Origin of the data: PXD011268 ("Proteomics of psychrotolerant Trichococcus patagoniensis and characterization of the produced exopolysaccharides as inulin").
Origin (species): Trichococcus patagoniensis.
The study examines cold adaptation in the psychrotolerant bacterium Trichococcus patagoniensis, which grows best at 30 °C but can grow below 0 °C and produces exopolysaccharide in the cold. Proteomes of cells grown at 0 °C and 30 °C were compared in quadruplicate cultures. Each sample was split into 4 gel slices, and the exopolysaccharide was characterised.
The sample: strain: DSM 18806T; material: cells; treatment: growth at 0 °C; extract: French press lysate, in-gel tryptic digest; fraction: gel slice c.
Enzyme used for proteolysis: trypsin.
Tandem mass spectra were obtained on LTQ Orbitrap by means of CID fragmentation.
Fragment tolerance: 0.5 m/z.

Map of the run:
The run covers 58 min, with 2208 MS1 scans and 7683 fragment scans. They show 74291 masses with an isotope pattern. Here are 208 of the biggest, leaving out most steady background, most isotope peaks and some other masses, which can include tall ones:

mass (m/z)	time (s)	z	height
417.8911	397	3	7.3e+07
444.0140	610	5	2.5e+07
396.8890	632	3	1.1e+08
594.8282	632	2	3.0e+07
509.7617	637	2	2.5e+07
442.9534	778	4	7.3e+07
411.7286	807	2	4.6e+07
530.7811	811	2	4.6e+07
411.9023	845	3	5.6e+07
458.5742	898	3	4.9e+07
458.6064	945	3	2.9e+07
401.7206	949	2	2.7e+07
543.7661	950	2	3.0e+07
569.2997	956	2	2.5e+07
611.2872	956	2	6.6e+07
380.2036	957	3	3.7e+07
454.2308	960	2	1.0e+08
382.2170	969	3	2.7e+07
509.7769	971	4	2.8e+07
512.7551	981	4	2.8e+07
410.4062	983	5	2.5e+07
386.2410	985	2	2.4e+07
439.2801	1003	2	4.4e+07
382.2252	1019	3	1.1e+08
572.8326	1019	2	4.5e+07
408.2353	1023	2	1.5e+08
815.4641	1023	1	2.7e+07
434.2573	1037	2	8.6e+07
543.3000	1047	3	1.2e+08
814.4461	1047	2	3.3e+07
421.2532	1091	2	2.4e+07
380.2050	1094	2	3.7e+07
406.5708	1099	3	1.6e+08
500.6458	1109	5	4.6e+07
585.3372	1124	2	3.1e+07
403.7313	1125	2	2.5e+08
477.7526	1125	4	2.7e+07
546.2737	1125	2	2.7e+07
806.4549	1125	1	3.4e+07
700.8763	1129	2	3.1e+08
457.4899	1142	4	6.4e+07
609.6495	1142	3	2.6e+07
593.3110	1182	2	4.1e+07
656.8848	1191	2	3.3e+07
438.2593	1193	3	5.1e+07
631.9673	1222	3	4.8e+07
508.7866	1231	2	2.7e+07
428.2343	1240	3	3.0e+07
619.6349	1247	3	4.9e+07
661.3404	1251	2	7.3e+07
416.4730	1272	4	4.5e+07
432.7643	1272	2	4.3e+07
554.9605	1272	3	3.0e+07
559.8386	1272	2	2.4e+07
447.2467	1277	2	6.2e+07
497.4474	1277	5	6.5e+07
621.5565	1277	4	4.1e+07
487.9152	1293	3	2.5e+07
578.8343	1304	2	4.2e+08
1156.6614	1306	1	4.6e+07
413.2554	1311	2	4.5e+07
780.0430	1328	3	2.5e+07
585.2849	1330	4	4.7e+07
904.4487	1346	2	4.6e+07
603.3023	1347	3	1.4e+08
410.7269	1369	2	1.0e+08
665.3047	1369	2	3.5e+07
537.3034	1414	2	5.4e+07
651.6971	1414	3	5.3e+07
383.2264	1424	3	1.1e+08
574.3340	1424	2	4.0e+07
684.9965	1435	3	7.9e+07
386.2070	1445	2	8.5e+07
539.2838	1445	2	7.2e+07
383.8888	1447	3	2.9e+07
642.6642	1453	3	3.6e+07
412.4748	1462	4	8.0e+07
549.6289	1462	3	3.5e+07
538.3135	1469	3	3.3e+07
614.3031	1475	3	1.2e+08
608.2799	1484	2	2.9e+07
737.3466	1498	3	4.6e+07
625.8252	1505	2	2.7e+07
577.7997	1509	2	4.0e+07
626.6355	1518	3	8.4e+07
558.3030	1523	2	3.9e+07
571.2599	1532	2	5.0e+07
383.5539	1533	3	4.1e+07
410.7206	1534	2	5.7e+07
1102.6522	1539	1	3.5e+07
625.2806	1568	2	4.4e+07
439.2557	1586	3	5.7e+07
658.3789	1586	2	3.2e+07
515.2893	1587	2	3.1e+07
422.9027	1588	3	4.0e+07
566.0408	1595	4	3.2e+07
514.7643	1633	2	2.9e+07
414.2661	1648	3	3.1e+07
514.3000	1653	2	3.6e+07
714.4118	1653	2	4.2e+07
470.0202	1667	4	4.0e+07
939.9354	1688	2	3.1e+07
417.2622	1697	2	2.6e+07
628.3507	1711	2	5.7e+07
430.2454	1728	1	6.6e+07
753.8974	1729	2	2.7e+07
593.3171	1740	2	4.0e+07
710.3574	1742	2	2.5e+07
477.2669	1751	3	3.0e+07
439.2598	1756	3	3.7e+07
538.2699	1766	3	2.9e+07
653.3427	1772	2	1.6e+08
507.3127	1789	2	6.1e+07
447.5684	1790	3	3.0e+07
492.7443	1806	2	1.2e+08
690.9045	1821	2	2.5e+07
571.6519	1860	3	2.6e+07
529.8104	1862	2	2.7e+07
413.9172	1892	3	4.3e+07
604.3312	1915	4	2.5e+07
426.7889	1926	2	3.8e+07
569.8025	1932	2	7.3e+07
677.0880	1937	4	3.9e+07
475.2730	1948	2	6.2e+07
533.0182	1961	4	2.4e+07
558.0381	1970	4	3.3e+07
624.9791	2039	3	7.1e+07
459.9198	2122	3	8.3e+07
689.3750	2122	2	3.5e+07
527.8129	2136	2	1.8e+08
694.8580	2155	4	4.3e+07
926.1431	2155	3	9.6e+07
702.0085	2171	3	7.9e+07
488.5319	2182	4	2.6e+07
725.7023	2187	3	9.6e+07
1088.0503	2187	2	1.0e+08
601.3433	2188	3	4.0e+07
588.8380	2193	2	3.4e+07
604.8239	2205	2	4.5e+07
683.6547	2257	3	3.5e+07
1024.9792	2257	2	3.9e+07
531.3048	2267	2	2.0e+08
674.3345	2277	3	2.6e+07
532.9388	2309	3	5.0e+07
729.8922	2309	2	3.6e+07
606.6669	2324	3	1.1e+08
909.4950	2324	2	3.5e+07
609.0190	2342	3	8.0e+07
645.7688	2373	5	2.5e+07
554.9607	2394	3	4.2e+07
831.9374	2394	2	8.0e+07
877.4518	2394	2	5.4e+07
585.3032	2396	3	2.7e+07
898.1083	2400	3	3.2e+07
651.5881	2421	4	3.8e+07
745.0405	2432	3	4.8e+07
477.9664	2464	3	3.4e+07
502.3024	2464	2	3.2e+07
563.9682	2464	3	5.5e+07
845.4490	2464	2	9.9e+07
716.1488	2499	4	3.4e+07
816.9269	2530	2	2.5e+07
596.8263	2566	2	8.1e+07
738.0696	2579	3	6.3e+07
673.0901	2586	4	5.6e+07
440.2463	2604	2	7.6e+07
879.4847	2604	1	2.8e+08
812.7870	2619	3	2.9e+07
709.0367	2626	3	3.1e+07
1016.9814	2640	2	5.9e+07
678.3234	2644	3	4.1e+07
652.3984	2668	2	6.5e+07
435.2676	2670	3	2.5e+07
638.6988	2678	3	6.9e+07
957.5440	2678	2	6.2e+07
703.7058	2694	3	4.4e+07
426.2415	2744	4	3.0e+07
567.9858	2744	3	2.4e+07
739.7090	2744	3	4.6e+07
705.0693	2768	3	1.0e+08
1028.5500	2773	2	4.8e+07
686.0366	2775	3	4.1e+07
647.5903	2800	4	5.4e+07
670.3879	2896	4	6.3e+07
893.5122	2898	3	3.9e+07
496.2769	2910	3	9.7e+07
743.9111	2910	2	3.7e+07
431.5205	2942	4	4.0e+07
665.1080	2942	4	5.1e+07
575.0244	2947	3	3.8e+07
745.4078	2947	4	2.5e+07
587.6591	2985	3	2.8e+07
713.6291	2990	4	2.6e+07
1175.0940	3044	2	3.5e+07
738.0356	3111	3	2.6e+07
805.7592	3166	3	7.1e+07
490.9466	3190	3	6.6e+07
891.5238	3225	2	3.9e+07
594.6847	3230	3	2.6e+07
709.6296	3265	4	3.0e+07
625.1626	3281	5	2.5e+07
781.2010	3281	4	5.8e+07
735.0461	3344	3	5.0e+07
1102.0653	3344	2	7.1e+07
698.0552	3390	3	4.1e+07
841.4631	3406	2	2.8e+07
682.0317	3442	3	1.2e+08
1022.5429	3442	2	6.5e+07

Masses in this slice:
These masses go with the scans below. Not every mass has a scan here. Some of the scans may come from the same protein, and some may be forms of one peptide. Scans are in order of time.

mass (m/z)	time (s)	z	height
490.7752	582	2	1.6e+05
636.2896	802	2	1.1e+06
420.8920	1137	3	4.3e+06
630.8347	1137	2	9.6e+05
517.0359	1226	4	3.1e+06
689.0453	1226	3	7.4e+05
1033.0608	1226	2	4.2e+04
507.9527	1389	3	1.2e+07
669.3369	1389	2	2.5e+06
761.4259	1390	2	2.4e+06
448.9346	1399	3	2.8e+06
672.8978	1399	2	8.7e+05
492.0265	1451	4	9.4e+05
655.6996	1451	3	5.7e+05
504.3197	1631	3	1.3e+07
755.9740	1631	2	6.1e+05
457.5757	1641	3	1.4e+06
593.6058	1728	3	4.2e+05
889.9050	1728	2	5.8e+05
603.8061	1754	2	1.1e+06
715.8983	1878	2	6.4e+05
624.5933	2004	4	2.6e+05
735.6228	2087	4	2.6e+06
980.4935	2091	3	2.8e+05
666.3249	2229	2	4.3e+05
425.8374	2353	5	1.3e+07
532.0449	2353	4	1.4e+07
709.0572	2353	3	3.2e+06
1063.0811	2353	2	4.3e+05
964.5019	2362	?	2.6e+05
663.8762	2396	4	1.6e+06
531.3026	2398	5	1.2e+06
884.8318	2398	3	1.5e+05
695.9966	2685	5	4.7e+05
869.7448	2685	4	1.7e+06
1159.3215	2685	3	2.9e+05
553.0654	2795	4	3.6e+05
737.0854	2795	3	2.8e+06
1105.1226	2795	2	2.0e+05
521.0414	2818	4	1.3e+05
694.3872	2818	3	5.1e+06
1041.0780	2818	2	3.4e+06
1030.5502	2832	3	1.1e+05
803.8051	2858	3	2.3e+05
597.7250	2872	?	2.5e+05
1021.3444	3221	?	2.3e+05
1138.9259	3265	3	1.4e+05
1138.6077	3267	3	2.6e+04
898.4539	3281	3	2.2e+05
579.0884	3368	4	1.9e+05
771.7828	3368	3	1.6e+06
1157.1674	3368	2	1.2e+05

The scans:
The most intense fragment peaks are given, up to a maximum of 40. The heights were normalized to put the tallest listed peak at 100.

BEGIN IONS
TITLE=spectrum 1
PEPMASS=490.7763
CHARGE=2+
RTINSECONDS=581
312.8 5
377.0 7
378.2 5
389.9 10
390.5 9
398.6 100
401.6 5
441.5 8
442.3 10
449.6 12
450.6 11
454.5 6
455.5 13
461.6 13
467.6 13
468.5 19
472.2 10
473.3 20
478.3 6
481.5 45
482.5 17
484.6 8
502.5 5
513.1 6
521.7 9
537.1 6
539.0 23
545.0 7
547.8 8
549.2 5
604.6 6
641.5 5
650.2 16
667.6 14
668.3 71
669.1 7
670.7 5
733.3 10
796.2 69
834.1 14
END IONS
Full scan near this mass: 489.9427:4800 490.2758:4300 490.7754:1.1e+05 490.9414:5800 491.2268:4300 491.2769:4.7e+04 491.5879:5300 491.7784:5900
ID: ALKEAGYTK
Confidence in the match: 0.99
From: ATP-dependent RNA helicase CshA (C8U37_11537, A0A2T5IGJ4)
Assignments: y5 at 539.0; y6 at 668.3; y7 at 796.2; y7²⁺ at 398.6; y8²⁺ at 455.5; b4 at 442.3; b5 at 513.1; b7 at 733.3; y6-H2O at 650.2; prec-H2O²⁺ at 481.5; y6 isotope at 669.1

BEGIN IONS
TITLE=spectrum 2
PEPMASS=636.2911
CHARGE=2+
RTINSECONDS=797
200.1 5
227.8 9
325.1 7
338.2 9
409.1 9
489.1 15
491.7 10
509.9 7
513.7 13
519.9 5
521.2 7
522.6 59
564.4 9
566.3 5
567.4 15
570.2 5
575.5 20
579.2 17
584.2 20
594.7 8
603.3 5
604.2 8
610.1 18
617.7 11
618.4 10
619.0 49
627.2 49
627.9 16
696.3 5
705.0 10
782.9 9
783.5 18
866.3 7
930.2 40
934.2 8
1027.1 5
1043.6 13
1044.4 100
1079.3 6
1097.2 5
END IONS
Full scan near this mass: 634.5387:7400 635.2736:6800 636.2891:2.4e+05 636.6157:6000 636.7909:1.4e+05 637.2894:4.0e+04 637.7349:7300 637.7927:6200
ID: NLNM[Oxidation]SEGTAYR
Confidence in the match: 0.99
From: Putative transcriptional regulator (C8U37_1332, A0A2T5I7Z6)
Assignments: y2 at 338.2; y3 at 409.1; y4 at 509.9; y5 at 567.4; y6 at 696.3; y7 at 783.5; y8 at 930.2; y9 at 1044.4; y9²⁺ at 522.6; y10²⁺ at 579.2; b2 at 227.8; b4 at 489.1; b6 at 705.0; b9 at 934.2; b10 at 1097.2; y9-H2O²⁺ at 513.7; y10-H2O²⁺ at 570.2; b3-NH3 at 325.1; b10-H2O at 1079.3; a2 at 200.1; prec-H2O²⁺ at 627.2

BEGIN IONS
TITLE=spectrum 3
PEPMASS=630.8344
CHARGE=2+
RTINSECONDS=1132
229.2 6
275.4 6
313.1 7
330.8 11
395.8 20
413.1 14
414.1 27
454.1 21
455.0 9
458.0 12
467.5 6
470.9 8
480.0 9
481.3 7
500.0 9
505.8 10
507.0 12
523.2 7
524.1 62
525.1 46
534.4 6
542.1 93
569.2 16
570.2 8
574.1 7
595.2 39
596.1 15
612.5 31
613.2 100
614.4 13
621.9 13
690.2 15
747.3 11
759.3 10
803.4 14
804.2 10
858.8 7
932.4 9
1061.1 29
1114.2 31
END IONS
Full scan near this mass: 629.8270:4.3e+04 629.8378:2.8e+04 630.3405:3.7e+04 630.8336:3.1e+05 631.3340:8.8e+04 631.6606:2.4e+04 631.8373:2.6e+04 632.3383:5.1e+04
ID: AKEELGWTAQK
Confidence in the match: 0.99
From: UDP-glucose 4-epimerase (C8U37_102143, A0A2T5IQG9)
Assignments: y6 at 690.2; y7 at 803.4; y8 at 932.4; y9 at 1061.1; y10²⁺ at 595.2; b4 at 458.0; b10 at 1114.2; prec-H2O²⁺ at 621.9

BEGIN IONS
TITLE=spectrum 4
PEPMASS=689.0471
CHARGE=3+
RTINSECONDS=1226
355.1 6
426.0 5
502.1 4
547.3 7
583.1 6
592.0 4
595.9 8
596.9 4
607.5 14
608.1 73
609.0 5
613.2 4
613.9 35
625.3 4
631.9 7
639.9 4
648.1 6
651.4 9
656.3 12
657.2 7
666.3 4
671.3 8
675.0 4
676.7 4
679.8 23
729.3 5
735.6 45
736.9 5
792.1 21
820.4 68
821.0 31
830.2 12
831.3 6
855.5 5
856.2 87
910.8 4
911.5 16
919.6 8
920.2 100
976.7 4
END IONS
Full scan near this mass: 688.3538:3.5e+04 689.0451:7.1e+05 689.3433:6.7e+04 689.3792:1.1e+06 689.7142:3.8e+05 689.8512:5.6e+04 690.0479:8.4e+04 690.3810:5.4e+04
ID: LLQAGLSAEAIHGNKSQTAR
Confidence in the match: 0.90
From: ATP-dependent RNA helicase CshA (C8U37_11537, A0A2T5IGJ4)
Assignments: y12²⁺ at 656.3; y14²⁺ at 735.6; y15²⁺ at 792.1; y16²⁺ at 820.4; y17²⁺ at 856.2; y18²⁺ at 920.2; y18³⁺ at 613.9; y19³⁺ at 651.4; b3 at 355.1; b4 at 426.0; b18³⁺ or y18-H2O³⁺ at 607.5; b14-NH3²⁺ or b14-H2O²⁺ at 679.8

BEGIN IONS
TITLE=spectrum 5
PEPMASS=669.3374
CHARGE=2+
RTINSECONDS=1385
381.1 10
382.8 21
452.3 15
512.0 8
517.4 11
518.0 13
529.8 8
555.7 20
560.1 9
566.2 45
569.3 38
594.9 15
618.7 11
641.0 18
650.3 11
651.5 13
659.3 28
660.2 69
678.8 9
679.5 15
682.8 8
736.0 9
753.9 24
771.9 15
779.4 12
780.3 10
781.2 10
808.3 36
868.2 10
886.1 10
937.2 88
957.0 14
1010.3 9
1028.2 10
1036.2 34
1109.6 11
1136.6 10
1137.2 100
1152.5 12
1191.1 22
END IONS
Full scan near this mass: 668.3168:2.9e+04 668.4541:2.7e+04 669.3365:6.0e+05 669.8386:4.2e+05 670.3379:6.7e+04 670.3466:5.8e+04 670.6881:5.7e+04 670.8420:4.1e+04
ID: unknown

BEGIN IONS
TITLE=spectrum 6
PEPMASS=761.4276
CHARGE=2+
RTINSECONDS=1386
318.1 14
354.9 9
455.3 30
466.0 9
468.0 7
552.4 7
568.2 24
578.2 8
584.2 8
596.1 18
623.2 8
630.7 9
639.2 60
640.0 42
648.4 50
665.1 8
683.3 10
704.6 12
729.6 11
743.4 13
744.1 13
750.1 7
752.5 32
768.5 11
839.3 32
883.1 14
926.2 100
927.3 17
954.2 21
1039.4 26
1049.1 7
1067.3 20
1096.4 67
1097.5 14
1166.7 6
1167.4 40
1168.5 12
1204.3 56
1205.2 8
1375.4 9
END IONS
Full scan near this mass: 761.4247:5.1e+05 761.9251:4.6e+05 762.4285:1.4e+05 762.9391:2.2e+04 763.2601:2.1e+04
Against scan 4, the neutral mass is about 543.28 Da lighter. Recurring here: scan 4's b3. Shifted by that mass, divided by the ion's charge: that scan's y17²⁺ to 584.2 (y12²⁺ here), y18²⁺ to 648.4 (y13²⁺ here).
ID: LLQAGLSAEAIHGNK
Confidence in the match: 0.99
From: ATP-dependent RNA helicase CshA (C8U37_11537, A0A2T5IGJ4)
Assignments: y3 at 318.1; y6 at 639.2; y7 at 768.5; y8 at 839.3; y9 at 926.2; y10 at 1039.4; y11 at 1096.4; y12 at 1167.4; y12²⁺ at 584.2; y13²⁺ at 648.4; y14²⁺ at 704.6; b3 at 354.9; b6 at 596.1; b7 at 683.3; b10 at 954.2; b11 at 1067.3; b12 at 1204.3; b14 at 1375.4; y7-H2O at 750.1; b5-NH3 at 466.0; b6-H2O at 578.2; b7-H2O at 665.1; y5 or a6 at 568.2; prec-H2O²⁺ at 752.5; y9 isotope at 927.3; y11 isotope at 1097.5; y12 isotope at 1168.5; b12 isotope at 1205.2

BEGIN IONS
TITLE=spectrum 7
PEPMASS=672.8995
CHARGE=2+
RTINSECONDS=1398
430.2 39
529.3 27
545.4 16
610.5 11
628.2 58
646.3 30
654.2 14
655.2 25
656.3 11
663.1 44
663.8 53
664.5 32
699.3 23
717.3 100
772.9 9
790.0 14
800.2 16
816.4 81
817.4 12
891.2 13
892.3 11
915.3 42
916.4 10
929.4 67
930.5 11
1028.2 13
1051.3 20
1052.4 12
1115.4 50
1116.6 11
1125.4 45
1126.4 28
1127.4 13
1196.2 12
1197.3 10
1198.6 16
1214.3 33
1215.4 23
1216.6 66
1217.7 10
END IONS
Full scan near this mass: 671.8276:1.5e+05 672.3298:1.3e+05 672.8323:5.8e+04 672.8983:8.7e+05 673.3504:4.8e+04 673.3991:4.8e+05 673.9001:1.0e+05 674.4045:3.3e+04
ID: KTSVLVATDIAAR
Confidence in the match: 0.99
From: ATP-dependent RNA helicase CshA (C8U37_11537, A0A2T5IGJ4)
Assignments: y4 at 430.2; y5 at 545.4; y6 at 646.3; y7 at 717.3; y8 at 816.4; y9 at 929.4; y11 at 1115.4; y12 at 1216.6; b5 at 529.3; b6 at 628.2; b7 at 699.3; b8 at 800.2; b9 at 915.3; y12-H2O at 1198.6; prec-H2O²⁺ at 663.8; y8 isotope at 817.4; b9 isotope at 916.4; y9 isotope at 930.5; y11 isotope at 1116.6; y12 isotope at 1217.7

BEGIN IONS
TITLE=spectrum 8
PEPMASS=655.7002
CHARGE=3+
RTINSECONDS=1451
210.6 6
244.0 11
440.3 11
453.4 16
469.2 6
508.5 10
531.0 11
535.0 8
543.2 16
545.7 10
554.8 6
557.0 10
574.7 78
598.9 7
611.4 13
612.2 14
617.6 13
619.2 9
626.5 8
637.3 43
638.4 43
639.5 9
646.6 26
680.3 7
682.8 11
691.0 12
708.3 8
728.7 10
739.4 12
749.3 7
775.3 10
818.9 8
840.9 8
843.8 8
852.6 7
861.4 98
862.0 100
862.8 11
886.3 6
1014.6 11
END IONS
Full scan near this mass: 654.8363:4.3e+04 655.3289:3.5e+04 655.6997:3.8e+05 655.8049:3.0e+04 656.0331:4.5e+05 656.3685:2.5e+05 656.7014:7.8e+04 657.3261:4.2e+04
ID: DQPFLLKEGTKAPAPQPK
Confidence in the match: 0.90
From: ATP-dependent RNA helicase CshA (C8U37_11537, A0A2T5IGJ4)
Assignments: y6 at 637.3; y7 at 708.3; y12²⁺ at 626.5; y13²⁺ at 682.8; y14²⁺ at 739.4; b14²⁺ at 749.3; y6-H2O at 619.2; y2 or b2 at 244.0; y16³⁺ or b16³⁺ at 574.7; y17³⁺ or y12-H2O²⁺ at 617.6; y16²⁺ or b16²⁺ at 861.4

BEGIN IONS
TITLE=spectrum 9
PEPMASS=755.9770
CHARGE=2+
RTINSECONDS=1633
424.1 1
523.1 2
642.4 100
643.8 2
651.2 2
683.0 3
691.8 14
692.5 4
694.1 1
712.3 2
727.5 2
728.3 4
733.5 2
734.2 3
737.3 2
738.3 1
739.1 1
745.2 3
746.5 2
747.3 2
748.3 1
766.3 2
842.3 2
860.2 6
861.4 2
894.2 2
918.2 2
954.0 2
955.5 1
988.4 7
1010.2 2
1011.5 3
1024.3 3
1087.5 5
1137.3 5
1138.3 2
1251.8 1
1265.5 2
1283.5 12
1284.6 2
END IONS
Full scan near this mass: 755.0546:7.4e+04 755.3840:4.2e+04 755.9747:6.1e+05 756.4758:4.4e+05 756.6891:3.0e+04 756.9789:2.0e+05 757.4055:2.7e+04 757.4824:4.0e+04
ID: KVPVVKDQPFLLK
Confidence in the match: 0.99
From: ATP-dependent RNA helicase CshA (C8U37_11537, A0A2T5IGJ4)
Assignments: y6 at 745.2; y7 at 860.2; y8 at 988.4; y9 at 1087.5; y11 at 1283.5; y11²⁺ at 642.4; y12²⁺ at 691.8; b4 at 424.1; b6 at 651.2; b7 at 766.3; y6-NH3 at 728.3; y7-H2O at 842.3; y7 isotope at 861.4; y11 isotope at 1284.6

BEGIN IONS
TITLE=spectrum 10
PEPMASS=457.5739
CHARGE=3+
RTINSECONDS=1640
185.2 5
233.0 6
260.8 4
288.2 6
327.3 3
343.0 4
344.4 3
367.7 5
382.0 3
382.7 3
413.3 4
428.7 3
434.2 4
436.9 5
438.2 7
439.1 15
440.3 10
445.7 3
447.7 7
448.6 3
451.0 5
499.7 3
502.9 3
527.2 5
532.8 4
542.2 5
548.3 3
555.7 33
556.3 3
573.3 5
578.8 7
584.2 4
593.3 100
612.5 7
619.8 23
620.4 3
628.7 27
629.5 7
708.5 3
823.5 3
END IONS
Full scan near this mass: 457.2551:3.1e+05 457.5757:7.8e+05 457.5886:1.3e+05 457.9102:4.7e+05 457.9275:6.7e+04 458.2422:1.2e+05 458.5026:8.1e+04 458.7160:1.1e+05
ID: no confident match

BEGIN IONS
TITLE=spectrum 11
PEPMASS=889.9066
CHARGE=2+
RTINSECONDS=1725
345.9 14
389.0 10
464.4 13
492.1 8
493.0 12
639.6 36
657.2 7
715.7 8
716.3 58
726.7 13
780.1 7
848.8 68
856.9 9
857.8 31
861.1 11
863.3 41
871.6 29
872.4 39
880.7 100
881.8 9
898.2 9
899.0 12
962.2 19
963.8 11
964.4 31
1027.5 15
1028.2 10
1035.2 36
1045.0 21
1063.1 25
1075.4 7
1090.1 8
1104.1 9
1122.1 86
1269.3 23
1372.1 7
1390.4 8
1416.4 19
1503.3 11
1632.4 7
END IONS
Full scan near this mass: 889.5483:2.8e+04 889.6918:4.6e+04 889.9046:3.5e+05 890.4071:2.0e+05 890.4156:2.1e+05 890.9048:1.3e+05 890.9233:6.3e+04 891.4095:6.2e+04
ID: QSM[Oxidation]FFSATM[Oxidation]PTEIEK
Confidence in the match: 0.99
From: ATP-dependent RNA helicase CshA (C8U37_11537, A0A2T5IGJ4)
Assignments: y3 at 389.0; y6 at 716.3; y7 at 863.3; y8 at 964.4; y9 at 1035.2; y10 at 1122.1; y11 at 1269.3; y12 at 1416.4; b5 at 657.2; b9 at 1063.1; b12 at 1390.4; b13 at 1503.3; b3-NH3 at 345.9; b4-H2O at 492.1; b4-NH3 at 493.0; b8-H2O at 898.2; b8-NH3 at 899.0; b9-H2O at 1045.0; prec-H2O²⁺ at 880.7

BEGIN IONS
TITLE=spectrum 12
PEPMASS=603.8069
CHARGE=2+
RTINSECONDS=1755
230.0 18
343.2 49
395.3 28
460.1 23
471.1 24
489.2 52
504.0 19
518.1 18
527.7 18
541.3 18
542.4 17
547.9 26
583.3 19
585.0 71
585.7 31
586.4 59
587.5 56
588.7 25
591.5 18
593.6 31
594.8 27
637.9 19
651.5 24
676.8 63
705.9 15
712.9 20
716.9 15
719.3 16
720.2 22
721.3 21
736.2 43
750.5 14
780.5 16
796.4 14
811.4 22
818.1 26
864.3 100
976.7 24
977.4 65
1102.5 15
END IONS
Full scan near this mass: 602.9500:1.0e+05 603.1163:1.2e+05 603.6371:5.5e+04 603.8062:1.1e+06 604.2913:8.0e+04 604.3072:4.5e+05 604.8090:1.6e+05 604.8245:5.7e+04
ID: NDIQEFALEK
Confidence in the match: 0.99
From: Putative transcriptional regulator (C8U37_1332, A0A2T5I7Z6)
Assignments: y4 at 460.1; y6 at 736.2; y7 at 864.3; y8 at 977.4; y8²⁺ at 489.2; b2 at 230.0; b3 at 343.2; b4 at 471.1; b7 at 818.1; y6-NH3 or a6 at 719.3

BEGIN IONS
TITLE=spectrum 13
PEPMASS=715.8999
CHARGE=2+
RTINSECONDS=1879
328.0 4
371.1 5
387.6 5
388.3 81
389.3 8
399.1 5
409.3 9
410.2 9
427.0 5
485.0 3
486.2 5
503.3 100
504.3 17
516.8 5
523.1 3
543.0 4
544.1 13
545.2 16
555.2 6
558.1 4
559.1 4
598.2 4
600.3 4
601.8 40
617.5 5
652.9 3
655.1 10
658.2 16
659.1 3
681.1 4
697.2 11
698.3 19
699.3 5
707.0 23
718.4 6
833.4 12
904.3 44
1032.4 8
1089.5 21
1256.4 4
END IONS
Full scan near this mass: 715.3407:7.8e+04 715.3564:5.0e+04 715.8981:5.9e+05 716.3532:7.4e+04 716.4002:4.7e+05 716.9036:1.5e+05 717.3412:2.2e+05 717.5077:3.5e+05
ID: DILGKADTLSLER
Confidence in the match: 0.99
From: Putative transcriptional regulator (C8U37_1332, A0A2T5I7Z6)
Assignments: y6 at 718.4; y7 at 833.4; y8 at 904.3; y9 at 1032.4; y9²⁺ at 516.8; y10 at 1089.5; y10²⁺ at 545.2; y11²⁺ at 601.8; y12²⁺ at 658.2; b6 at 598.2; y4-H2O at 486.2; y5-NH3 at 600.3; a4 at 371.1; prec-H2O²⁺ at 707.0

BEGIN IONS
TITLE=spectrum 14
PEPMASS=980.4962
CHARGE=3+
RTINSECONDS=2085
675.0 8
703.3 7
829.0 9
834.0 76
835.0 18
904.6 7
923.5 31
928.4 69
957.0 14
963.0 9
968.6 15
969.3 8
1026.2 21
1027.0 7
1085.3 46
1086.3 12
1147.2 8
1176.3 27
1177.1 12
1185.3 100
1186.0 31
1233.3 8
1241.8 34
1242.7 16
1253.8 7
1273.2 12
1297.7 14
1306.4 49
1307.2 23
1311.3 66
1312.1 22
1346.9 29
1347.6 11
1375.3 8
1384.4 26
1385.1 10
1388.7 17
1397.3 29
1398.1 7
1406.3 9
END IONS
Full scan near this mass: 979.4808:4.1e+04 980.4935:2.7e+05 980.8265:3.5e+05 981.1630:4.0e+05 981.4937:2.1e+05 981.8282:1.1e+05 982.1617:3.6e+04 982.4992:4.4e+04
ID: ATGVEIPYTIIDRRPGDVGTC[Carbamidomethyl]YADATK
Confidence in the match: 0.90
From: UDP-glucose 4-epimerase (C8U37_102143, A0A2T5IQG9)
Assignments: y10 at 1085.3; y15²⁺ at 834.0; y21²⁺ at 1185.3; y22²⁺ at 1241.8; y23²⁺ at 1306.4; y25²⁺ at 1384.4; y25³⁺ at 923.5; y26³⁺ at 957.0; b17²⁺ at 928.4; b23²⁺ at 1253.8; b24²⁺ at 1311.3; b26²⁺ at 1397.3; y21-H2O²⁺ at 1176.3; y25-H2O²⁺ at 1375.3; b18-H2O²⁺ or y9-H2O at 968.6; b25²⁺ or y24-H2O²⁺ at 1346.9; y10 isotope at 1086.3

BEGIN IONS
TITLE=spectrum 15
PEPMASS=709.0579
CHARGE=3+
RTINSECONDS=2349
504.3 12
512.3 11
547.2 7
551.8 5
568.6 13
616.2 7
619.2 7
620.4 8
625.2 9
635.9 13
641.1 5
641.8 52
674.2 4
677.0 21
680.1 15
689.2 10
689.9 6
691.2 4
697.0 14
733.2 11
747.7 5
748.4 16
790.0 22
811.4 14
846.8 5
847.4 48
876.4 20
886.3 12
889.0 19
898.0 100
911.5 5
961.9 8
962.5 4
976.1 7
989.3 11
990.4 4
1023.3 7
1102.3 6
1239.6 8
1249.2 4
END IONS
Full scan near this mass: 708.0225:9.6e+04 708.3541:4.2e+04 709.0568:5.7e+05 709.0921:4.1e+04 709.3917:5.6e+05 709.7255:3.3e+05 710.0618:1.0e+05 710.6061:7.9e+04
ID: SDKTDLLIHLLKEDTVER
Confidence in the match: 0.99
From: ATP-dependent RNA helicase CshA (C8U37_11537, A0A2T5IGJ4)
Assignments: y4 at 504.3; y5 at 619.2; y6 at 748.4; y7 at 876.4; y8 at 989.3; y9²⁺ at 551.8; y10 at 1239.6; y10²⁺ at 620.4; y11²⁺ at 677.0; y12²⁺ at 733.2; y13²⁺ at 790.0; y14²⁺ at 847.4; y15²⁺ at 898.0; y16²⁺ at 961.9; y16³⁺ at 641.8; b5 at 547.2; b8 at 886.3; b9 at 1023.3; b9²⁺ at 512.3; b10²⁺ at 568.6; b11²⁺ at 625.2; b12²⁺ at 689.2; b14²⁺ at 811.4; b16²⁺ at 911.5; b17²⁺ at 976.1; y15-H2O²⁺ at 889.0; y8 isotope at 990.4

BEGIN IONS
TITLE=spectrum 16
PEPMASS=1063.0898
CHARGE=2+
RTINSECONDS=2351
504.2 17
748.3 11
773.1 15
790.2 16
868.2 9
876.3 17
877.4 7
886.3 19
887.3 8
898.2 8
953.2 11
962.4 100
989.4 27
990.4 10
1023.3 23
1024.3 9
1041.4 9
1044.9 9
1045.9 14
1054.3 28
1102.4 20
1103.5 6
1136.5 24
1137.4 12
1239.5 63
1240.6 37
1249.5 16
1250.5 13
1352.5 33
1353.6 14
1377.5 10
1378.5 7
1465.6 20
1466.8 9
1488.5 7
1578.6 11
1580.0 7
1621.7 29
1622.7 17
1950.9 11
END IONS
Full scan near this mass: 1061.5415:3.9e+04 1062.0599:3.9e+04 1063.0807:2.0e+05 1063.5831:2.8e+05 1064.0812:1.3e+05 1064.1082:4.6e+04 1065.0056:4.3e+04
The same neutral mass as scan 15, at another charge and at about the same time. Recurring here: that scan's y4, y6, y7, y8, y10, y13²⁺, y15²⁺ and y16²⁺.
ID: SDKTDLLIHLLKEDTVER
Confidence in the match: 0.99
From: ATP-dependent RNA helicase CshA (C8U37_11537, A0A2T5IGJ4)
Assignments: y4 at 504.2; y6 at 748.3; y7 at 876.3; y8 at 989.4; y9 at 1102.4; y10 at 1239.5; y11 at 1352.5; y12 at 1465.6; y13 at 1578.6; y13²⁺ at 790.2; y15²⁺ at 898.2; y16²⁺ at 962.4; b7 at 773.1; b8 at 886.3; b9 at 1023.3; b10 at 1136.5; b11 at 1249.5; b12 at 1377.5; b14 at 1621.7; b17 at 1950.9; b8-H2O at 868.2; b13-H2O at 1488.5; prec-H2O²⁺ at 1054.3; y7 isotope at 877.4; b8 isotope at 887.3; y8 isotope at 990.4; b9 isotope at 1024.3; y9 isotope at 1103.5; b10 isotope at 1137.4; y10 isotope at 1240.6; b11 isotope at 1250.5; y11 isotope at 1353.6; b12 isotope at 1378.5; b14 isotope at 1622.7

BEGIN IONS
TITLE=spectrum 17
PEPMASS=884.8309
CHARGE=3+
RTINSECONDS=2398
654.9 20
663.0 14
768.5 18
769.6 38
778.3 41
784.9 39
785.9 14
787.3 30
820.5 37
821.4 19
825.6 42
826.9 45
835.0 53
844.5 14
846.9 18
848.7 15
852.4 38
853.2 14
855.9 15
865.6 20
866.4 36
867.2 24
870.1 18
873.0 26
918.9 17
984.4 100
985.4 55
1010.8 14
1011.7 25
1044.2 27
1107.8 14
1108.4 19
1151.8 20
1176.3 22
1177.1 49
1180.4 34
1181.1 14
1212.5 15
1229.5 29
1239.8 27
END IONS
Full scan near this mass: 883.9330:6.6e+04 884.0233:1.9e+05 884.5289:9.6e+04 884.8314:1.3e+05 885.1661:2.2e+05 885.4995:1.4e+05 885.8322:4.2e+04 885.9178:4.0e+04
ID: ATKHEQIIQYIETLPVGEKLSVR
Confidence in the match: 0.90
From: Putative transcriptional regulator (C8U37_1332, A0A2T5I7Z6)
Assignments: y9 at 984.4; y15²⁺ at 866.4; y19²⁺ at 1108.4; y20²⁺ at 1177.1; y20³⁺ at 784.9; b10 at 1212.5; b13²⁺ at 778.3; b14²⁺ at 835.0; b22²⁺ at 1239.8; b13-H2O²⁺ at 769.6; y9 isotope at 985.4

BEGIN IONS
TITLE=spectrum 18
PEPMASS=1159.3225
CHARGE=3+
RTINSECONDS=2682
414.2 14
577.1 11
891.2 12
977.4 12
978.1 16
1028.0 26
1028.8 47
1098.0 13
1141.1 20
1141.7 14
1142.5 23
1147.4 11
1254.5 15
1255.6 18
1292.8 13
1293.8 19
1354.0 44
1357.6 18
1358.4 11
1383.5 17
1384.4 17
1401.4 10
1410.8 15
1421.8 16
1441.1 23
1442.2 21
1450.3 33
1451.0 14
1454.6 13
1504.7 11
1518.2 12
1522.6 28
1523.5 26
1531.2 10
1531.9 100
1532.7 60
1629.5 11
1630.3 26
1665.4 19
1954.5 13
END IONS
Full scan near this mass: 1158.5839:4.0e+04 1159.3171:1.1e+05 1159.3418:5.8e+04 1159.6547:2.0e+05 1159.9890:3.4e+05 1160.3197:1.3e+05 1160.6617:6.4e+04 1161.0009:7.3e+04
ID: LAGTILSNPVKVEVTPVSSTVEIIHQSVYPVAK
Confidence in the match: 0.99
From: ATP-dependent RNA helicase CshA (C8U37_11537, A0A2T5IGJ4)
Assignments: y4 at 414.2; y5 at 577.1; y8 at 891.2; y9 at 1028.8; y11 at 1254.5; y12 at 1383.5; y18²⁺ at 977.4; y19²⁺ at 1028.0; y21²⁺ at 1142.5; y23²⁺ at 1255.6; y25²⁺ at 1354.0; y26²⁺ at 1410.8; y27²⁺ at 1454.6; y31³⁺ at 1098.0; b14 at 1421.8; b26²⁺ at 1357.6; b28²⁺ at 1450.3; b29²⁺ at 1531.9; b31²⁺ at 1630.3; b32²⁺ at 1665.4; b15-H2O at 1504.7; b28-H2O²⁺ at 1441.1; b15 or b29-H2O²⁺ at 1522.6; y12 isotope at 1384.4

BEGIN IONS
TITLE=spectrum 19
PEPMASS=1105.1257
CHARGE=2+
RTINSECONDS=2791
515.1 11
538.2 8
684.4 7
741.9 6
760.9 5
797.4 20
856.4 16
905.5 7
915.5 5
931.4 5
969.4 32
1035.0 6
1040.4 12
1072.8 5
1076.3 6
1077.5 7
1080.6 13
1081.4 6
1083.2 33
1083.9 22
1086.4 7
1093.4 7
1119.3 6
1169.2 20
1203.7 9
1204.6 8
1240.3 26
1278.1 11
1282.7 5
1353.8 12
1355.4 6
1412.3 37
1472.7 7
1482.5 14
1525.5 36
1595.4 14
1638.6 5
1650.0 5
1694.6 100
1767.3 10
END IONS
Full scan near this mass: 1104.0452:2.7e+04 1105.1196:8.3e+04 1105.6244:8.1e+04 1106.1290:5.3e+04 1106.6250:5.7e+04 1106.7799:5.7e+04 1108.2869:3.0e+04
ID: KLAEEILGDAEAIELVPVTAK
Confidence in the match: 0.99
From: Amino acid ABC transporter substrate-binding protein (PAAT family) (C8U37_11425, A0A2T5IHG3)
Assignments: y5 at 515.1; y8 at 856.4; y13 at 1355.4; y14 at 1412.3; y15 at 1525.5; y16 at 1638.6; b6 at 684.4; b7 at 797.4; b13 at 1353.8; b14 at 1482.5; b14²⁺ at 741.9; b15 at 1595.4; b16 at 1694.6; y9 or b9 at 969.4; y10 or b10 at 1040.4; b11 or y11 at 1169.2; b12 or y12 at 1240.3

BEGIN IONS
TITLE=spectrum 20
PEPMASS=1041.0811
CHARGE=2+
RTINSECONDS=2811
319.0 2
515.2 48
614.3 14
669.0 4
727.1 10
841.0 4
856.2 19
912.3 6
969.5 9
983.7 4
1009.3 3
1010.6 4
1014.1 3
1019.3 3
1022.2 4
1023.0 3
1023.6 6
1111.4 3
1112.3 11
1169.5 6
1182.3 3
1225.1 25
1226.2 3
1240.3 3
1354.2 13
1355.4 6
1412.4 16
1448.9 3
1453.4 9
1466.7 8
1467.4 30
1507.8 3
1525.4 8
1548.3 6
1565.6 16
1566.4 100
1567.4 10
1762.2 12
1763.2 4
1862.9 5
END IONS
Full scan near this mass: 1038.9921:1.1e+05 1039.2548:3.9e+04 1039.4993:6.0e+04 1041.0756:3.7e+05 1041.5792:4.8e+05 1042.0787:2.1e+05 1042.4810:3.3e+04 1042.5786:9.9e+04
Relative to scan 19, the neutral mass is about 128.09 Da lighter. The peaks in common include that scan's y5, y8, y13, y14 and y15. Shifted by that mass: scan 19's b7 to 669.0 (b6 here), b14 to 1354.2 (b13 here), b15 to 1467.4 (b14 here), b16 to 1566.4 (b15 here).
ID: LAEEILGDAEAIELVPVTAK
Confidence in the match: 0.99
From: Amino acid ABC transporter substrate-binding protein (PAAT family) (C8U37_11425, A0A2T5IHG3)
Assignments: y3 at 319.0; y5 at 515.2; y6 at 614.3; y7 at 727.1; y8 at 856.2; y9 at 969.5; y11 at 1169.5; y12 at 1240.3; y13 at 1355.4; y14 at 1412.4; y15 at 1525.4; b6 at 669.0; b8 at 841.0; b9 at 912.3; b11 at 1112.3; b13 at 1354.2; b14 at 1467.4; b15 at 1566.4; y10-H2O at 1022.2; y15-H2O at 1507.8; b15 isotope at 1567.4

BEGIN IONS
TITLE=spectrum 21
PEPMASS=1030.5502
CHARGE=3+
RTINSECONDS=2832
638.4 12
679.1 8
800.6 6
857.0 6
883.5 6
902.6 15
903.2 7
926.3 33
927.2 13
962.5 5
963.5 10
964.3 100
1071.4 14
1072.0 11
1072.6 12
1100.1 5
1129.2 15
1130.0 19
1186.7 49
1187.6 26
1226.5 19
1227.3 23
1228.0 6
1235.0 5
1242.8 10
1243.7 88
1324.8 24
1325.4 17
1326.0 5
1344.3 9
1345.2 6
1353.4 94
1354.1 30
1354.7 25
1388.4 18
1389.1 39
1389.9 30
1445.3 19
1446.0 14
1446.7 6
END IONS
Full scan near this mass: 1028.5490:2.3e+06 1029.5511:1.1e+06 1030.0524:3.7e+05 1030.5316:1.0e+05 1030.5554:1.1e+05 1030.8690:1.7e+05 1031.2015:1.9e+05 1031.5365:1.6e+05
ID: SILAGYLDDSTQILKDRFATQDYGVATK
Confidence in the match: 0.90
From: Amino acid ABC transporter substrate-binding protein (PAAT family) (C8U37_11425, A0A2T5IHG3)
Assignments: y6 at 638.4; y12²⁺ at 679.1; y14²⁺ at 800.6; y15²⁺ at 857.0; y19²⁺ at 1071.4; y20²⁺ at 1129.2; y21²⁺ at 1186.7; y23²⁺ at 1324.8; y23³⁺ at 883.5; y24²⁺ at 1353.4; y24³⁺ at 902.6; y25²⁺ at 1389.1; y25³⁺ at 926.3; y26²⁺ at 1445.3; y26³⁺ at 964.3; b22²⁺ at 1226.5; y24-H2O²⁺ at 1344.3

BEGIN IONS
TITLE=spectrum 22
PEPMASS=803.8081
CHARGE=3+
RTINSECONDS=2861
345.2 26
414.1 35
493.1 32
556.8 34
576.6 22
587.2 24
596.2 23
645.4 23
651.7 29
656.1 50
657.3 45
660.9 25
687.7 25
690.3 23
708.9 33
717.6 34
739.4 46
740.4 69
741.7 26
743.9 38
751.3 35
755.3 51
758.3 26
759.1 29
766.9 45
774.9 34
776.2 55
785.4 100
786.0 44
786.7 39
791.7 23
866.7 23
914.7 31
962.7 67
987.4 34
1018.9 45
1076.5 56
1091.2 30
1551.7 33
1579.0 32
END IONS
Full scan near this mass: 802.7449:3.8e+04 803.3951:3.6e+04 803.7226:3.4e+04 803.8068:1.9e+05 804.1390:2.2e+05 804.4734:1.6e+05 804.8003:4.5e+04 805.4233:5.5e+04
ID: unknown

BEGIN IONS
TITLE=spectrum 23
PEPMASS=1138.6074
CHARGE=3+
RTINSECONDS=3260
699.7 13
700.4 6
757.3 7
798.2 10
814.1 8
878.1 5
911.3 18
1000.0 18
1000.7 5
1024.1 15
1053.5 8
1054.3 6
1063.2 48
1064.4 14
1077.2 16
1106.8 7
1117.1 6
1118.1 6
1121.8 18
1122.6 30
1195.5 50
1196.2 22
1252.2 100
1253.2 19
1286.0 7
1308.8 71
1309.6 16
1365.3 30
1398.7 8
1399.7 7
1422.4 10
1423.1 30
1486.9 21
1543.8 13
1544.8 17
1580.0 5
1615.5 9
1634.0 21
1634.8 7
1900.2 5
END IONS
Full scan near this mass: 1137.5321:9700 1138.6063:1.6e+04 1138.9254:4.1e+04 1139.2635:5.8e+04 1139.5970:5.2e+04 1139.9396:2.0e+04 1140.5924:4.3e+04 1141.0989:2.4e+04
ID: ALAADQDIILM[Oxidation]DEPFGALDPITRDSLQELVK
Confidence in the match: 0.90
From: Quaternary amine transport ATP-binding protein (C8U37_106125, A0A2T5IMD6)
Assignments: y12 at 1398.7; y12²⁺ at 699.7; y13²⁺ at 757.3; y14²⁺ at 814.1; y16²⁺ at 878.1; y18²⁺ at 1000.0; y20²⁺ at 1122.6; y21²⁺ at 1195.5; y22²⁺ at 1252.2; y23²⁺ at 1308.8; y24²⁺ at 1365.3; y25²⁺ at 1423.1; y26²⁺ at 1486.9; y28²⁺ at 1580.0; y28³⁺ at 1053.5; y29²⁺ at 1615.5; y29³⁺ at 1077.2; b8 at 798.2; b9 at 911.3; b30²⁺ at 1634.0

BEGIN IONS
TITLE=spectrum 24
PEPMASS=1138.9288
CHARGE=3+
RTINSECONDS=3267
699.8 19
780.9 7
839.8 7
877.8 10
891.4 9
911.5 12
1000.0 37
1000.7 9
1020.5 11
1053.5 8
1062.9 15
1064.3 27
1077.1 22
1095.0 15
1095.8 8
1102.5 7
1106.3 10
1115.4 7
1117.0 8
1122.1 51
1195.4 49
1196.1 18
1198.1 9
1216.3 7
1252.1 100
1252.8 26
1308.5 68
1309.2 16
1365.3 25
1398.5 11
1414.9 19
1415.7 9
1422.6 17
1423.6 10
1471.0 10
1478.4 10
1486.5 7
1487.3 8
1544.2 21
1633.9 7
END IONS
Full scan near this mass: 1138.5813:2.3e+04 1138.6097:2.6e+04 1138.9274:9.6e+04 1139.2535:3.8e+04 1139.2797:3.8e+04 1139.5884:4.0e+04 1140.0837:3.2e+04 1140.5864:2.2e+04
ID: ALAADQDIILM[Oxidation]DEPFGALDPITRDSLQELVK with an M+1 precursor
Confidence in the match: 0.90
From: Quaternary amine transport ATP-binding protein (C8U37_106125, A0A2T5IMD6)
Assignments: y16²⁺ at 877.8; y18²⁺ at 1000.0; y20²⁺ at 1122.1; y21²⁺ at 1195.4; y22²⁺ at 1252.1; y23²⁺ at 1308.5; y24²⁺ at 1365.3; y25²⁺ at 1422.6; y27²⁺ at 1544.2; y28³⁺ at 1053.5; b9 at 911.5

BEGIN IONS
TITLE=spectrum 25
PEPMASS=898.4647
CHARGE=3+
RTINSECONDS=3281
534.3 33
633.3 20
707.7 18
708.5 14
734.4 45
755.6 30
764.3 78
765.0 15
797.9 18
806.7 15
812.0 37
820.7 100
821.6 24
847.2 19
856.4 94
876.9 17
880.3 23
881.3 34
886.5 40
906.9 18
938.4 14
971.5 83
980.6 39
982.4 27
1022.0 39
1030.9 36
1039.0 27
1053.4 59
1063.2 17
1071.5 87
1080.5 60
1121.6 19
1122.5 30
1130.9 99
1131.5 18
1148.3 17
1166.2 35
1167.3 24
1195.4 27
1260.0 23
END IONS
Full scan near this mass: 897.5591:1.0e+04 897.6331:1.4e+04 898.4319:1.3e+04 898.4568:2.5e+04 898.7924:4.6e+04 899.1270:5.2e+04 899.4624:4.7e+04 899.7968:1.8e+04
ID: TRGPLLDNGEVDM[Oxidation]IIATFTVTEER
Confidence in the match: 0.90
From: Amino acid ABC transporter substrate-binding protein (PAAT family) (C8U37_11425, A0A2T5IHG3)
Assignments: y4 at 534.3; y5 at 633.3; y6 at 734.4; y7 at 881.3; y8 at 982.4; y10 at 1166.2; b13²⁺ at 707.7; b14²⁺ at 764.3; b16²⁺ at 856.4; b17²⁺ at 906.9; b18²⁺ at 980.6; b19²⁺ at 1030.9; b20²⁺ at 1080.5; b21²⁺ at 1130.9; b22²⁺ at 1195.4; b23²⁺ at 1260.0; b16-H2O²⁺ at 847.2; b15-H2O²⁺ or y14-H2O²⁺ at 812.0; y14²⁺ or b15²⁺ at 820.7; y9 or b10 at 1053.4; y10 isotope at 1167.3

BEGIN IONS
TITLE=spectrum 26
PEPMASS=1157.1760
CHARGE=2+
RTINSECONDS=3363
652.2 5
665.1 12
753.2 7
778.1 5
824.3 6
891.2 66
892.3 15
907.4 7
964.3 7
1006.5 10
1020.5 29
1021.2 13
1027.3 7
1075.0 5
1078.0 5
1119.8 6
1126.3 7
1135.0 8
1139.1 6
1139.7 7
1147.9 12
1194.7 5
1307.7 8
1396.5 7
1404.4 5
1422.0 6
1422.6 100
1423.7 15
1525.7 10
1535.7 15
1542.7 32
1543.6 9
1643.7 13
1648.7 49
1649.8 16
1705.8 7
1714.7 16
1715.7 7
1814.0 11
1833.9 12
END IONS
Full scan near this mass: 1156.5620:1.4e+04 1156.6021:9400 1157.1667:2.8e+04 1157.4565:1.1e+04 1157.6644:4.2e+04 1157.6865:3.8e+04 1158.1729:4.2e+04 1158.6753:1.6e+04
ID: GTDILVATPGRLLDLIGQGYIK
Confidence in the match: 0.99
From: ATP-dependent RNA helicase CshA (C8U37_11537, A0A2T5IGJ4)
Assignments: y6 at 665.1; y8 at 891.2; y9 at 1006.5; y14 at 1542.7; y15 at 1643.7; y16 at 1714.7; y17 at 1814.0; y19²⁺ at 1020.5; y20²⁺ at 1078.0; b12 at 1194.7; b13 at 1307.7; b14 at 1422.6; b15 at 1535.7; b16 at 1648.7; b17 at 1705.8; b18 at 1833.9; b20²⁺ at 1027.3; y14-NH3 at 1525.7; b7-H2O at 652.2; b8-H2O at 753.2; prec-H2O²⁺ at 1147.9; y8 isotope at 892.3; b14 isotope at 1423.7; y14 isotope at 1543.6; b16 isotope at 1649.8; y16 isotope at 1715.7

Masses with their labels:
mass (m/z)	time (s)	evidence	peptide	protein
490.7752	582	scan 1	ALKEAGYTK	ATP-dependent RNA helicase CshA (A0A2T5IGJ4)
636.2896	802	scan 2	NLNM[Oxidation]SEGTAYR	Putative transcriptional regulator (A0A2T5I7Z6)
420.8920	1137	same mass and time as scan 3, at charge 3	AKEELGWTAQK	UDP-glucose 4-epimerase (A0A2T5IQG9)
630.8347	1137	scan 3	AKEELGWTAQK	UDP-glucose 4-epimerase (A0A2T5IQG9)
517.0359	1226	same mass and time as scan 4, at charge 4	LLQAGLSAEAIHGNKSQTAR	ATP-dependent RNA helicase CshA (A0A2T5IGJ4)
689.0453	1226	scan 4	LLQAGLSAEAIHGNKSQTAR	ATP-dependent RNA helicase CshA (A0A2T5IGJ4)
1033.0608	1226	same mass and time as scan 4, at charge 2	LLQAGLSAEAIHGNKSQTAR	ATP-dependent RNA helicase CshA (A0A2T5IGJ4)
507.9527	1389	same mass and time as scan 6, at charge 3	LLQAGLSAEAIHGNK	ATP-dependent RNA helicase CshA (A0A2T5IGJ4)
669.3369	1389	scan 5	unknown	-
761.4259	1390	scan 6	LLQAGLSAEAIHGNK	ATP-dependent RNA helicase CshA (A0A2T5IGJ4)
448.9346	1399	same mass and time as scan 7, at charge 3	KTSVLVATDIAAR	ATP-dependent RNA helicase CshA (A0A2T5IGJ4)
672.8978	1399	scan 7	KTSVLVATDIAAR	ATP-dependent RNA helicase CshA (A0A2T5IGJ4)
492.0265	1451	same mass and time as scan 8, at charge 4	DQPFLLKEGTKAPAPQPK	ATP-dependent RNA helicase CshA (A0A2T5IGJ4)
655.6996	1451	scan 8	DQPFLLKEGTKAPAPQPK	ATP-dependent RNA helicase CshA (A0A2T5IGJ4)
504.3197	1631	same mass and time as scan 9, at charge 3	KVPVVKDQPFLLK	ATP-dependent RNA helicase CshA (A0A2T5IGJ4)
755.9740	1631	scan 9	KVPVVKDQPFLLK	ATP-dependent RNA helicase CshA (A0A2T5IGJ4)
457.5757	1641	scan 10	unknown	-
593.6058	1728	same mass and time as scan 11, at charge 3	QSM[Oxidation]FFSATM[Oxidation]PTEIEK	ATP-dependent RNA helicase CshA (A0A2T5IGJ4)
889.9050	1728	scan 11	QSM[Oxidation]FFSATM[Oxidation]PTEIEK	ATP-dependent RNA helicase CshA (A0A2T5IGJ4)
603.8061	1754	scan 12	NDIQEFALEK	Putative transcriptional regulator (A0A2T5I7Z6)
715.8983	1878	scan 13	DILGKADTLSLER	Putative transcriptional regulator (A0A2T5I7Z6)
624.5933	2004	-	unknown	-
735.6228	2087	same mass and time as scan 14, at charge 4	ATGVEIPYTIIDRRPGDVGTC[Carbamidomethyl]YADATK	UDP-glucose 4-epimerase (A0A2T5IQG9)
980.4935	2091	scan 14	ATGVEIPYTIIDRRPGDVGTC[Carbamidomethyl]YADATK	UDP-glucose 4-epimerase (A0A2T5IQG9)
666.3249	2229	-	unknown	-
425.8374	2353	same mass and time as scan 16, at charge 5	SDKTDLLIHLLKEDTVER	ATP-dependent RNA helicase CshA (A0A2T5IGJ4)
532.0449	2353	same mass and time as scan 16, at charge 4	SDKTDLLIHLLKEDTVER	ATP-dependent RNA helicase CshA (A0A2T5IGJ4)
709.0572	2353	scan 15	SDKTDLLIHLLKEDTVER	ATP-dependent RNA helicase CshA (A0A2T5IGJ4)
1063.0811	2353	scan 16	SDKTDLLIHLLKEDTVER	ATP-dependent RNA helicase CshA (A0A2T5IGJ4)
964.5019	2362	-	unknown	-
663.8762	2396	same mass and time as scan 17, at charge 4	ATKHEQIIQYIETLPVGEKLSVR	Putative transcriptional regulator (A0A2T5I7Z6)
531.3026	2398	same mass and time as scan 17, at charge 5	ATKHEQIIQYIETLPVGEKLSVR	Putative transcriptional regulator (A0A2T5I7Z6)
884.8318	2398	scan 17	ATKHEQIIQYIETLPVGEKLSVR	Putative transcriptional regulator (A0A2T5I7Z6)
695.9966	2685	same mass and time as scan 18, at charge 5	LAGTILSNPVKVEVTPVSSTVEIIHQSVYPVAK	ATP-dependent RNA helicase CshA (A0A2T5IGJ4)
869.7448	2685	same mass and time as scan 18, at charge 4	LAGTILSNPVKVEVTPVSSTVEIIHQSVYPVAK	ATP-dependent RNA helicase CshA (A0A2T5IGJ4)
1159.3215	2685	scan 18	LAGTILSNPVKVEVTPVSSTVEIIHQSVYPVAK	ATP-dependent RNA helicase CshA (A0A2T5IGJ4)
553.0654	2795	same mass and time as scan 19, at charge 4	KLAEEILGDAEAIELVPVTAK	Amino acid ABC transporter substrate-binding protein (PAAT family) (A0A2T5IHG3)
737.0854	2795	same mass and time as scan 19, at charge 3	KLAEEILGDAEAIELVPVTAK	Amino acid ABC transporter substrate-binding protein (PAAT family) (A0A2T5IHG3)
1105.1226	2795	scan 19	KLAEEILGDAEAIELVPVTAK	Amino acid ABC transporter substrate-binding protein (PAAT family) (A0A2T5IHG3)
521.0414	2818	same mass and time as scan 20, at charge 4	LAEEILGDAEAIELVPVTAK	Amino acid ABC transporter substrate-binding protein (PAAT family) (A0A2T5IHG3)
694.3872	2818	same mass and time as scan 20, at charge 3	LAEEILGDAEAIELVPVTAK	Amino acid ABC transporter substrate-binding protein (PAAT family) (A0A2T5IHG3)
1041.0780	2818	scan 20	LAEEILGDAEAIELVPVTAK	Amino acid ABC transporter substrate-binding protein (PAAT family) (A0A2T5IHG3)
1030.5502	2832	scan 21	SILAGYLDDSTQILKDRFATQDYGVATK	Amino acid ABC transporter substrate-binding protein (PAAT family) (A0A2T5IHG3)
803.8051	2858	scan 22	unknown	-
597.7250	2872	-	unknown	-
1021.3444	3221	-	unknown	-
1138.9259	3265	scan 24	ALAADQDIILM[Oxidation]DEPFGALDPITRDSLQELVK with an M+1 precursor	Quaternary amine transport ATP-binding protein (A0A2T5IMD6)
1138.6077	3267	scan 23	ALAADQDIILM[Oxidation]DEPFGALDPITRDSLQELVK	Quaternary amine transport ATP-binding protein (A0A2T5IMD6)
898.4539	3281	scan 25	TRGPLLDNGEVDM[Oxidation]IIATFTVTEER	Amino acid ABC transporter substrate-binding protein (PAAT family) (A0A2T5IHG3)
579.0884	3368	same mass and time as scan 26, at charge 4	GTDILVATPGRLLDLIGQGYIK	ATP-dependent RNA helicase CshA (A0A2T5IGJ4)
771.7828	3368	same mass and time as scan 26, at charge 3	GTDILVATPGRLLDLIGQGYIK	ATP-dependent RNA helicase CshA (A0A2T5IGJ4)
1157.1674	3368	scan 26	GTDILVATPGRLLDLIGQGYIK	ATP-dependent RNA helicase CshA (A0A2T5IGJ4)

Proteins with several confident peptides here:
- Scans 1, 4, 6, 7, 8, 9, 11, 15, 16, 18 and 26: 10 peptides of ATP-dependent RNA helicase CshA (C8U37_11537, A0A2T5IGJ4). These scans cover residues 15-23, 123-144, 180-245, 263-282, 293-305 and 365-388 of its 427 residues.
- Scans 2, 12, 13 and 17: 4 peptides of Putative transcriptional regulator (C8U37_1332, A0A2T5I7Z6). These scans cover residues 2-24, 29-39, 125-134 and 242-254 of its 440 residues.
- Scans 3 and 14: 2 peptides of UDP-glucose 4-epimerase (C8U37_102143, A0A2T5IQG9). These scans cover residues 278-315 of its 337 residues.
- Scans 19, 20, 21 and 25: 4 peptides of Amino acid ABC transporter substrate-binding protein (PAAT family) (C8U37_11425, A0A2T5IHG3). These scans cover residues 85-129 and 216-243 of its 277 residues.